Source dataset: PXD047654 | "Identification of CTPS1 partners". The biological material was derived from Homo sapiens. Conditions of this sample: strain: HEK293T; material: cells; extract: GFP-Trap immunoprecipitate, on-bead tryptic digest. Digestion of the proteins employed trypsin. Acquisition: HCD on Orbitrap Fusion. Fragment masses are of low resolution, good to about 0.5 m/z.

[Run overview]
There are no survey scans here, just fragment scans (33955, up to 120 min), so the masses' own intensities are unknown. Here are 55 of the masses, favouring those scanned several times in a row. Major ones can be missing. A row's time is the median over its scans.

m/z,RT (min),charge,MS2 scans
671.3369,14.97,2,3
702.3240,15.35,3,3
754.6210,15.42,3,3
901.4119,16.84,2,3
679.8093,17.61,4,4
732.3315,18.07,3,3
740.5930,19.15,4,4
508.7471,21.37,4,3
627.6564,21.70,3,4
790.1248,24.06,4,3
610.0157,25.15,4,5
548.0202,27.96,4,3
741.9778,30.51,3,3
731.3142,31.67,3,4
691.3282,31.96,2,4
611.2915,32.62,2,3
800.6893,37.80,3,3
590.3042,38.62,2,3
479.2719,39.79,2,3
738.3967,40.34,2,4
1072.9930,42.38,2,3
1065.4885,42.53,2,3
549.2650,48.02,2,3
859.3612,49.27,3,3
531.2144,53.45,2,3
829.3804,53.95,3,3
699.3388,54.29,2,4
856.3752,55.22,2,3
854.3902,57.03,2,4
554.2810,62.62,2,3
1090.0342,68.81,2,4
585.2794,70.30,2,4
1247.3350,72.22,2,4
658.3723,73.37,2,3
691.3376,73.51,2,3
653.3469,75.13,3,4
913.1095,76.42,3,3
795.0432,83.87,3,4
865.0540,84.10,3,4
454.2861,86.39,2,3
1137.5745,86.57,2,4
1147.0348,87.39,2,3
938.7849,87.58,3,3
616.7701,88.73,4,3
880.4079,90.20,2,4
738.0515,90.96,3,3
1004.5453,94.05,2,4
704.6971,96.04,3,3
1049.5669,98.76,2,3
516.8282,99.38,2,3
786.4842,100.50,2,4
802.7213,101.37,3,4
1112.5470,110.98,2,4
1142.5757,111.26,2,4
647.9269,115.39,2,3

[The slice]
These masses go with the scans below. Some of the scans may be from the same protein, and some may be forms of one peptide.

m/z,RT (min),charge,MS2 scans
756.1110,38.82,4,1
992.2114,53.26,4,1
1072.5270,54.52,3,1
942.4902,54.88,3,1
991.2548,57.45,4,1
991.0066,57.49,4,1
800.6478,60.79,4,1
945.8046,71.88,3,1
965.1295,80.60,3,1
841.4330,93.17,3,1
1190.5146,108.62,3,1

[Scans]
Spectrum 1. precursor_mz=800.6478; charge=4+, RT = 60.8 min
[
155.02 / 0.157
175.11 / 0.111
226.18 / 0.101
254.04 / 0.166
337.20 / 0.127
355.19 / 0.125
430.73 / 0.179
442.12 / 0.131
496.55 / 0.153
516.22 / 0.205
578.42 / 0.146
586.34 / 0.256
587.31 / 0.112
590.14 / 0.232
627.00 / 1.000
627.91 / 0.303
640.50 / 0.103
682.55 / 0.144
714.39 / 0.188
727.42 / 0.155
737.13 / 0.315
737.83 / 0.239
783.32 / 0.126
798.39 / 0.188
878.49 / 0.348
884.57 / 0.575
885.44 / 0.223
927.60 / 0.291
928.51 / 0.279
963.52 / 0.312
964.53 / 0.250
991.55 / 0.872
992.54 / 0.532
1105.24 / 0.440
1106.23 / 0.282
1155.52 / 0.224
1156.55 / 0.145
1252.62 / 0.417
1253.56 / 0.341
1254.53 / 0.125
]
Proposed peptides:
1. TPPRDLPTIPGVTSPSSDEPPMEASQSHLR, probable
Source protein: Eukaryotic translation initiation factor 4E-binding protein 1 (EIF4EBP1, Q13541)
Ions assigned: 175.11: y_1 +R | 640.50: y_5 | 727.42: y_6 +S | 798.39: y_7 +A | 927.60: y_8 +E | 1155.52: y_10 +PM | 578.42: y_10^2+ | 1252.62: y_11 +P | 627.00: y_11^2+ | 884.57: y_16^2+ | 590.14: y_16^3+ | 1105.24: y_21^2+ | 737.13: y_21^3+ | 878.49: b_8 | 991.55: b_9 +I | 496.55: b_9^2+ | 992.54: b_9 M+1 | 1156.55: y_10 M+1 | 1253.56: y_11 M+1

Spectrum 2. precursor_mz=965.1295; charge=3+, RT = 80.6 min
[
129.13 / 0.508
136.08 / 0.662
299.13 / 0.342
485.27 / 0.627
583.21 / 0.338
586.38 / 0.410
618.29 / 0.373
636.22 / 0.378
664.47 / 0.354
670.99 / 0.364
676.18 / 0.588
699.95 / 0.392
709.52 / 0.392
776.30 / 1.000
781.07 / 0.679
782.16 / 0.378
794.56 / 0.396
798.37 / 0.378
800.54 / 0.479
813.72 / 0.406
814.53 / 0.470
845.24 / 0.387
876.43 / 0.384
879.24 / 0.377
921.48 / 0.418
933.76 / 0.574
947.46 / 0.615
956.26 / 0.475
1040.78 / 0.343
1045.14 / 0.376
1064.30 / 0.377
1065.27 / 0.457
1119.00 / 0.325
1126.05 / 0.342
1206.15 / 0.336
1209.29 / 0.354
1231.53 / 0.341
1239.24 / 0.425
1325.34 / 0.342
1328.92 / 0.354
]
Proposed peptides: not identified

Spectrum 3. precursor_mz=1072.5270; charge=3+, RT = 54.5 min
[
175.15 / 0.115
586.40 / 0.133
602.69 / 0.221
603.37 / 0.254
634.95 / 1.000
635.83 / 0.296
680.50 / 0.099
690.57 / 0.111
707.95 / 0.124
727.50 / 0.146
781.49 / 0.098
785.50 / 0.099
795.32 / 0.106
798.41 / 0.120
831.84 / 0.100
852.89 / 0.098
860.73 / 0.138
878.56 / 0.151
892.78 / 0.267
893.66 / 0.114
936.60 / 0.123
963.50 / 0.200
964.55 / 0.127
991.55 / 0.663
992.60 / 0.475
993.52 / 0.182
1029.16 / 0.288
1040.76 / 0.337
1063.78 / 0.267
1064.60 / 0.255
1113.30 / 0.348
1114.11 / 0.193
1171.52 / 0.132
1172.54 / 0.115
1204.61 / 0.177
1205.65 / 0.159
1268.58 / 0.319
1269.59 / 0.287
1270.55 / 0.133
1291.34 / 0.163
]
Compared with scan 1, the neutral mass is about 16.00 Da heavier. The peaks in common include scan 1's b_8, b_9, y_1, y_6 and y_7. Moved by the same mass, divided by the ion's charge: that scan's y_10 to 1171.52, y_10^2+ to 586.40, y_11 to 1268.58, y_11^2+ to 634.95, y_16^2+ to 892.78.
Proposed peptides:
1. TPPRDLPTIPGVTSPSSDEPPM(+15.99)EASQSHLR, probable
Source protein: Eukaryotic translation initiation factor 4E-binding protein 1 (EIF4EBP1, Q13541)
Ions assigned: 175.15: y_1 +R | 727.50: y_6 | 798.41: y_7 +A | 1171.52: y_10 +PM(+15.99)E | 586.40: y_10^2+ | 1268.58: y_11 +P | 634.95: y_11^2+ | 892.78: y_16^2+ | 1113.30: y_21^2+ | 680.50: b_6 | 878.56: b_8 +PT | 991.55: b_9 +I | 852.89: b_17^2+ | 781.49: y_7-17 | 963.50: a_9 | 992.60: b_9 M+1 | 1172.54: y_10 M+1 | 1269.59: y_11 M+1

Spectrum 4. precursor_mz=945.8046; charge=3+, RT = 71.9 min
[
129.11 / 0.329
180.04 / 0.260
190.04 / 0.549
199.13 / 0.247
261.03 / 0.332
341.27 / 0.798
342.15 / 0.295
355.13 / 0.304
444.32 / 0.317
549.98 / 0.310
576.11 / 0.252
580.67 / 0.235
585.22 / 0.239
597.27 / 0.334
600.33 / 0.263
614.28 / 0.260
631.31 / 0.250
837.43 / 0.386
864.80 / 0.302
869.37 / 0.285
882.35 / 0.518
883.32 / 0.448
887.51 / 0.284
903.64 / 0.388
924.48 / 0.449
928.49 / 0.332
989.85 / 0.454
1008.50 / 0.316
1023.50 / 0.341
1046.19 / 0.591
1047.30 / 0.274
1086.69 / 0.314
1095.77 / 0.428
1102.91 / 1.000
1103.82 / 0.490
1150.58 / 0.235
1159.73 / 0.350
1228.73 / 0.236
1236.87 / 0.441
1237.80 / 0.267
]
Proposed peptides:
1. LM(+15.99)QQNPAGELEGFQAQGHPPSLFPPK selected as M+1, probable
Source protein: Arginyl-tRNA--protein transferase 1 (ATE1, O95260)
Ions assigned: 341.27: y_3 +PPK | 882.35: y_8 | 869.37: y_16^2+ | 989.85: y_18^2+ +EL | 1102.91: y_21^2+ +PAG | 1159.73: y_22^2+ +N | 261.03: b_2 +LM(+15.99) | 631.31: b_5 +QQN | 129.11: y_1-18 | 1150.58: y_22-18^2+ | 614.28: b_5-17 or b_11^2+

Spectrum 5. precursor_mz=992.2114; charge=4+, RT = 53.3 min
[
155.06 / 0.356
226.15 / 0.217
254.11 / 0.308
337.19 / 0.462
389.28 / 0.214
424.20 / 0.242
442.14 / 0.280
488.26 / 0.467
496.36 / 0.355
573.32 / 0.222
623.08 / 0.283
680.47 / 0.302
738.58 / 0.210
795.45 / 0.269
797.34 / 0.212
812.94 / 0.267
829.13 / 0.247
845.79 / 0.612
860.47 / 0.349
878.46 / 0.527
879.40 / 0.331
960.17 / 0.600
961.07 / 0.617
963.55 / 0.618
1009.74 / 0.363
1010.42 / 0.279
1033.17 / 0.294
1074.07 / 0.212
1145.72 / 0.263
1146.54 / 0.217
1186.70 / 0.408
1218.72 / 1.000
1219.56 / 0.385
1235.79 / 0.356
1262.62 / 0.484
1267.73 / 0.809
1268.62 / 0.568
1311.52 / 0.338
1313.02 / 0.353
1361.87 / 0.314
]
Against scan 3, the neutral mass is about 750.26 Da heavier. Shared peaks include scan 3's b_6 and b_8. Shifted by that mass, divided by the ion's charge: that scan's y_11^2+ to 1010.42 (y_17^2+ here), y_16^2+ to 1267.73 (y_22^2+ here).
Proposed peptides:
1. TPPRDLPTIPGVTSPSSDEPPM(+15.99)EASQSHLRNS(+79.97)PEDK, uncertain
2. TPPRDLPTIPGVTSPSSDEPPM(+15.99)EASQS(+79.97)HLRNSPEDK, outside chance
3. TPPRDLPTIPGVTSPSSDEPPM(+15.99)EAS(+79.97)QSHLRNSPEDK, outside chance
The site of the modification is ambiguous.
Source protein: Eukaryotic translation initiation factor 4E-binding protein 1 (EIF4EBP1, Q13541)
Ions assigned under the best match: 488.26: y_4 | 1262.62: y_10 | 1010.42: y_17^2+ | 1267.73: y_22^2+ | 845.79: y_22^3+ | 1311.52: y_23^2+ +S | 1361.87: y_24^2+ +T | 680.47: b_6 | 389.28: b_7^2+ +P | 878.46: b_8 +T | 496.36: b_9^2+ +I | 1145.72: b_11 +PG | 573.32: b_11^2+ | 623.08: b_12^2+ +V | 1235.79: b_34^3+ | 860.47: b_8-18 | 424.20: a_4 | 812.94: y_22-98^3+ or y_21^3+ | 960.17: y_26^3+ or y_27-98^3+ | 879.40: b_8 M+1 | 1146.54: b_11 M+1

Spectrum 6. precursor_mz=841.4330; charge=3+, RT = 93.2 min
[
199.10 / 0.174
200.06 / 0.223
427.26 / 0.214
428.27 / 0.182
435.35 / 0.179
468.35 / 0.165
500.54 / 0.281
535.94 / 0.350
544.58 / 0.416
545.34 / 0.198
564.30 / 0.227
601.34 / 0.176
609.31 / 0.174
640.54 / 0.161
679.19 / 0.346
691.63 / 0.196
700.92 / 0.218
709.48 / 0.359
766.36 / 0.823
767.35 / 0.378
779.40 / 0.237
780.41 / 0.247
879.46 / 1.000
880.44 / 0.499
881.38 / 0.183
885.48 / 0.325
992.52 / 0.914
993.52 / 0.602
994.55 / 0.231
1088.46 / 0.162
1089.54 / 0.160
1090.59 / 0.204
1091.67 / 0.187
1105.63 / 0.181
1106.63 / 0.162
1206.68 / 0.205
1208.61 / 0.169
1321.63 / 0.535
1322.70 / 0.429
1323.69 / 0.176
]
Proposed peptides:
1. QVEKANEAM(+15.99)AIDTLLISDELFR, probable
Source protein: Protein pelota homolog (PELO, Q9BRX2)
Ions assigned: 435.35: y_3 +LFR | 564.30: y_4 +E | 679.19: y_5 +D | 766.36: y_6 +S | 879.46: y_7 +I | 992.52: y_8 +L | 1105.63: y_9 +L | 1206.68: y_10 +T | 1321.63: y_11 +D | 1088.46: b_10 | 544.58: b_10^2+ | 601.34: b_11^2+ +I | 709.48: b_13^2+ +DT | 200.06: a_2 | 767.35: y_6 M+1 | 880.44: y_7 M+1 | 993.52: y_8 M+1 | 1322.70: y_11 M+1

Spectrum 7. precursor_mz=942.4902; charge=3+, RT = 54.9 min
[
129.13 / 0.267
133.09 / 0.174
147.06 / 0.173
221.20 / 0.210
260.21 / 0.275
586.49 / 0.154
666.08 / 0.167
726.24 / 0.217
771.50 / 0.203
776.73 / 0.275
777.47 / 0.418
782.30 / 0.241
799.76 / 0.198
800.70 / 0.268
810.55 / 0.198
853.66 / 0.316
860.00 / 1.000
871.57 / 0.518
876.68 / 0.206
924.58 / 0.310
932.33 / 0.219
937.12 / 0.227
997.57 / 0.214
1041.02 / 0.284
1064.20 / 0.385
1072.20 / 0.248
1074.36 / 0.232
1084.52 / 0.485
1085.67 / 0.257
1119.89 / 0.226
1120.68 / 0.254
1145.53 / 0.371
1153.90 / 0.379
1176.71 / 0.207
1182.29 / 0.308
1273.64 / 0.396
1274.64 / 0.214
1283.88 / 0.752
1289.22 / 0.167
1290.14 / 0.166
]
Proposed peptides:
1. STATEVAREEAKPGGDAAPSEALLVDIK, probable
Source protein: G2 and S phase-expressed protein 1 (GTSE1, Q9NYZ3)
Ions assigned: 147.06: y_1 +K | 771.50: y_7 | 1084.52: y_10 +PSE | 776.73: y_16^2+ | 876.68: y_18^2+ +AK | 1074.36: b_10 | 1145.53: b_11 +A | 1273.64: b_12 +K | 800.70: b_16^2+ | 871.57: b_18^2+ +AA | 1119.89: b_23^2+ | 1176.71: b_24^2+ +L | 129.13: y_1-18 | 260.21: y_2 or b_3 | 932.33: y_19-18^2+ or y_19-17^2+ | 1283.88: y_25^2+ or b_26^2+ | 1085.67: y_10 M+1 | 1274.64: b_12 M+1

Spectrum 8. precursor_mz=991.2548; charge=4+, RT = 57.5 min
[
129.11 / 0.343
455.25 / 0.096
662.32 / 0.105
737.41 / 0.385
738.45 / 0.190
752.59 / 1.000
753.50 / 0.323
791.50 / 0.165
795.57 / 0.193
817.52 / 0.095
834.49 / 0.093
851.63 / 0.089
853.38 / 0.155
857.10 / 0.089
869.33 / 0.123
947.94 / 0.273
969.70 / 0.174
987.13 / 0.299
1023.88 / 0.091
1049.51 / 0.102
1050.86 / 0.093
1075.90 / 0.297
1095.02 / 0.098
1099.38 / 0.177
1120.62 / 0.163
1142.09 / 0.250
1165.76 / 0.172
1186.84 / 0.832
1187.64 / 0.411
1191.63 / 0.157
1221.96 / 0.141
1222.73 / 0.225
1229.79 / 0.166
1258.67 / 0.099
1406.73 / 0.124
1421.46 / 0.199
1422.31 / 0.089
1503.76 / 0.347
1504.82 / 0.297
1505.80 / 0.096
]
Proposed peptides:
1. TTSTFKAPASKPETAAPNDANGTAKPPFLSGENPFATVK selected as M+1, favoured
2. TTSTFKAPASKPETAAPNDAN(+0.98)GTAKPPFLSGENPFATVK, outside chance
Source protein: BAR/IMD domain-containing adapter protein 2-like 1 (BAIAP2L1, Q9UHR4)
Ions assigned under the best match: 662.32: y_6 | 1049.51: y_10 | 1406.73: y_13 +PFL | 1503.76: y_14 +P | 752.59: y_14^2+ | 1023.88: y_20^2+ | 1186.84: y_23^2+ +PND | 791.50: y_23^3+ | 1221.96: y_24^2+ +A | 1421.46: y_28^2+ | 947.94: y_28^3+ | 1075.90: y_32^3+ | 1099.38: y_33^3+ +A | 1142.09: y_34^3+ +K | 737.41: b_7 | 834.49: b_8 +P | 1120.62: b_11 +ASK | 795.57: b_16^2+ | 1050.86: b_21^2+ | 1165.76: b_24^2+ +GTA | 1229.79: b_25^2+ +K | 129.11: y_1-18 | 817.52: b_8-17 | 738.45: b_7 M+1 | 1504.82: y_14 M+1

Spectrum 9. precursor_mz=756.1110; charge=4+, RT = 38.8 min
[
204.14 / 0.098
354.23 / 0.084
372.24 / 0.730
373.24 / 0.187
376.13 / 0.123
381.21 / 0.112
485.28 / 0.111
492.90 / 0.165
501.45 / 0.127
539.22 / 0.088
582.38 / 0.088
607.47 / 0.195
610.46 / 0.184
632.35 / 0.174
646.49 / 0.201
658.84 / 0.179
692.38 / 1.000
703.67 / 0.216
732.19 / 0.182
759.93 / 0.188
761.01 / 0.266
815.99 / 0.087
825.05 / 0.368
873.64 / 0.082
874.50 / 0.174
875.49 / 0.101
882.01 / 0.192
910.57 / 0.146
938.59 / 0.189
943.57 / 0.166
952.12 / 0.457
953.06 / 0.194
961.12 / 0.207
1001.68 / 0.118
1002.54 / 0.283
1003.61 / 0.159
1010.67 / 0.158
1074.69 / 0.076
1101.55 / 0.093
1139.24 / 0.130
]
Proposed peptides:
1. GRGGPPGQFHDNAN(+0.98)GGQNGTVQEIM(+15.99)IPAGK, favoured
2. GRGGPPGQFHDN(+0.98)ANGGQNGTVQEIM(+15.99)IPAGK, outside chance
The site of the modification is ambiguous.
Source protein: Far upstream element-binding protein 2 (KHSRP, Q92945), if the peptide is right
Ions assigned under the best match: 204.14: y_2 +GK | 372.24: y_4 +PA | 485.28: y_5 +I | 632.35: y_6 +M(+15.99) | 874.50: y_8 +EI | 1002.54: y_9 +Q | 1101.55: y_10 +V | 646.49: b_13^2+ | 732.19: b_15^2+ +N(+0.98)G | 761.01: b_16^2+ +G | 825.05: b_17^2+ +Q | 882.01: b_18^2+ +N | 910.57: b_19^2+ +G | 607.47: b_19^3+ | 961.12: b_20^2+ +T | 1010.67: b_21^2+ +V | 1074.69: b_22^2+ +Q | 1139.24: b_23^2+ +E | 759.93: b_23^3+ | 815.99: b_17-18^2+ | 952.12: b_20-18^2+ | 1001.68: b_21-18^2+ | 354.23: y_4-18 or b_8^2+ | 373.24: y_4 M+1 | 875.49: y_8 M+1 | 1003.61: y_9 M+1

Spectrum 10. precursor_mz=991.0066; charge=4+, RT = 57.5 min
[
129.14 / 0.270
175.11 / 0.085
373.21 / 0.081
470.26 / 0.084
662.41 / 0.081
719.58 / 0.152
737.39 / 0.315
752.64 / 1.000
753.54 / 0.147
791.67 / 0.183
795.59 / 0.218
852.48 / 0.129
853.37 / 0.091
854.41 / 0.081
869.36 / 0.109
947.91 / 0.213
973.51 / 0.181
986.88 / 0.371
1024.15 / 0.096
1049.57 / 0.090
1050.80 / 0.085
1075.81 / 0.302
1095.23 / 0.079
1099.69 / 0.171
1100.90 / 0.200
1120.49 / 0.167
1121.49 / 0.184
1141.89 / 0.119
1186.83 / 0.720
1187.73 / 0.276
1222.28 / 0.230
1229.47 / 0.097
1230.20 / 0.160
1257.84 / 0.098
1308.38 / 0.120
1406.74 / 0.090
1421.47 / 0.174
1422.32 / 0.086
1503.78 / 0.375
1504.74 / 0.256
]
Proposed peptides:
1. TTSTFKAPASKPETAAPNDANGTAKPPFLSGENPFATVK, probable
Source protein: BAR/IMD domain-containing adapter protein 2-like 1 (BAIAP2L1, Q9UHR4)
Ions assigned: 662.41: y_6 | 1049.57: y_10 | 1406.74: y_13 +PFL | 1503.78: y_14 +P | 752.64: y_14^2+ | 1186.83: y_23^2+ | 791.67: y_23^3+ | 1222.28: y_24^2+ +A | 1257.84: y_25^2+ +A | 1308.38: y_26^2+ +T | 1421.47: y_28^2+ +PE | 947.91: y_28^3+ | 1075.81: y_32^3+ | 737.39: b_7 | 1120.49: b_11 | 795.59: b_16^2+ | 1229.47: b_25^2+ | 1100.90: b_33^3+ | 129.14: y_1-18 | 373.21: b_4-18 | 175.11: a_2 | 1121.49: b_23-17^2+ or b_23-18^2+ | 986.88: precursor-18^4+ | 1504.74: y_14 M+1

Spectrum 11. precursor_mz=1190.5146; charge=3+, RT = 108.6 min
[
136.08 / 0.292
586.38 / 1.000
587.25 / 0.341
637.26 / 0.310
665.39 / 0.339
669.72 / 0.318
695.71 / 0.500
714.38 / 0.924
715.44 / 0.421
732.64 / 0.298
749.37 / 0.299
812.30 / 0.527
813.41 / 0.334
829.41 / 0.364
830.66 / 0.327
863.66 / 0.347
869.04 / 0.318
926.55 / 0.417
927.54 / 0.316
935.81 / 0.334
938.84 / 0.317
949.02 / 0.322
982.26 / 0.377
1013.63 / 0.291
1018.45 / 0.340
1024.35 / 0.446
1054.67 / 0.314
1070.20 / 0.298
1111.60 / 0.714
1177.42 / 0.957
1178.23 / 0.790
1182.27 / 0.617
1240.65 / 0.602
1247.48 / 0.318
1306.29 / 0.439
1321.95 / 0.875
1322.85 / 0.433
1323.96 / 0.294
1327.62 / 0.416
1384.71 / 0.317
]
Proposed peptides: no confident match

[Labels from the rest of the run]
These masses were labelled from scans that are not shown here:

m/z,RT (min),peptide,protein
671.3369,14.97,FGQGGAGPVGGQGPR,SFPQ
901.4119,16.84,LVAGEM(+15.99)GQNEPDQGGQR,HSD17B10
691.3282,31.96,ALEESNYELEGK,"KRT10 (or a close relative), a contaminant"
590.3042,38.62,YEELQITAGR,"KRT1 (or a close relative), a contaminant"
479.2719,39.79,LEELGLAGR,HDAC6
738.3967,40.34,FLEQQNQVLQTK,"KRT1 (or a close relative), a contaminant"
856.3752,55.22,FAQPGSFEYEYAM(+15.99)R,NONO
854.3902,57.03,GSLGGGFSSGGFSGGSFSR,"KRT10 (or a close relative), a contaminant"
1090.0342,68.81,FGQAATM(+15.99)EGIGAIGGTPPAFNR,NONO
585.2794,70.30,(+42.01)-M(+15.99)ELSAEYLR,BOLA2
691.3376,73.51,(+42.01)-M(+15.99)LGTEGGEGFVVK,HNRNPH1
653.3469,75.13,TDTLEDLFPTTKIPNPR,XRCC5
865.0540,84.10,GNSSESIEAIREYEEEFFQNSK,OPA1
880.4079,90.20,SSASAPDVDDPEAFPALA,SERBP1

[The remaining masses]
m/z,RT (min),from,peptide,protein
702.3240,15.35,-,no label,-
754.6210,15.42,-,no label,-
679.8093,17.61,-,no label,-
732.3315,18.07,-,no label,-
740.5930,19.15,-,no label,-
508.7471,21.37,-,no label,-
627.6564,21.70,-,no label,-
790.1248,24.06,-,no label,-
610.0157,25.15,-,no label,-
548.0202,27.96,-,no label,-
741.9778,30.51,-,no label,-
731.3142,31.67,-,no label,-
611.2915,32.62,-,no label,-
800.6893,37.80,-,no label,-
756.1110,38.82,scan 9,GRGGPPGQFHDNAN(+0.98)GGQNGTVQEIM(+15.99)IPAGK (uncertain),"KHSRP, if the peptide is right"
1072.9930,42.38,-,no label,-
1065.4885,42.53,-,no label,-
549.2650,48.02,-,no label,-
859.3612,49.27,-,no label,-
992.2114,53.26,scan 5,TPPRDLPTIPGVTSPSSDEPPM(+15.99)EASQSHLRNS(+79.97)PEDK (site uncertain),EIF4EBP1
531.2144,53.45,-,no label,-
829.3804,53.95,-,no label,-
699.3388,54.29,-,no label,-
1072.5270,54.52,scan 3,TPPRDLPTIPGVTSPSSDEPPM(+15.99)EASQSHLR,EIF4EBP1
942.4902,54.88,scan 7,STATEVAREEAKPGGDAAPSEALLVDIK,GTSE1
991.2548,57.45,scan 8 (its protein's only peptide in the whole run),TTSTFKAPASKPETAAPNDANGTAKPPFLSGENPFATVK selected as M+1 (modification uncertain),BAIAP2L1 (rests on one peptide)
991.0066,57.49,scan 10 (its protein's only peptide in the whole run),TTSTFKAPASKPETAAPNDANGTAKPPFLSGENPFATVK,BAIAP2L1 (rests on one peptide)
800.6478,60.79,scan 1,TPPRDLPTIPGVTSPSSDEPPMEASQSHLR,EIF4EBP1
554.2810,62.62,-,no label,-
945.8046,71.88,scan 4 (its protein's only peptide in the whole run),LM(+15.99)QQNPAGELEGFQAQGHPPSLFPPK selected as M+1,ATE1 (rests on one peptide)
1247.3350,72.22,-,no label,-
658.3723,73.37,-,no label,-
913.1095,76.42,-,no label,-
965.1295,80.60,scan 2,no label,-
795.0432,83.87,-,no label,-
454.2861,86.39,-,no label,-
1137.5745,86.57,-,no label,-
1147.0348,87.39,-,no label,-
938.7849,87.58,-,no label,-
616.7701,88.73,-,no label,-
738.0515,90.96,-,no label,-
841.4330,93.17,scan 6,QVEKANEAM(+15.99)AIDTLLISDELFR,PELO
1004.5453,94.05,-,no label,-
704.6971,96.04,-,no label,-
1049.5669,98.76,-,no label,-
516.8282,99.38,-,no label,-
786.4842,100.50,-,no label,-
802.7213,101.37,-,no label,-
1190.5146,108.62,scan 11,no label,-
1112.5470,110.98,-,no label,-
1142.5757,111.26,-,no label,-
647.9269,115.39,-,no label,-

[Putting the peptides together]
- Scans 1, 3 and 5: 2 peptides of Eukaryotic translation initiation factor 4E-binding protein 1 (EIF4EBP1, Q13541). These scans cover residues 70-105 of its 118 residues.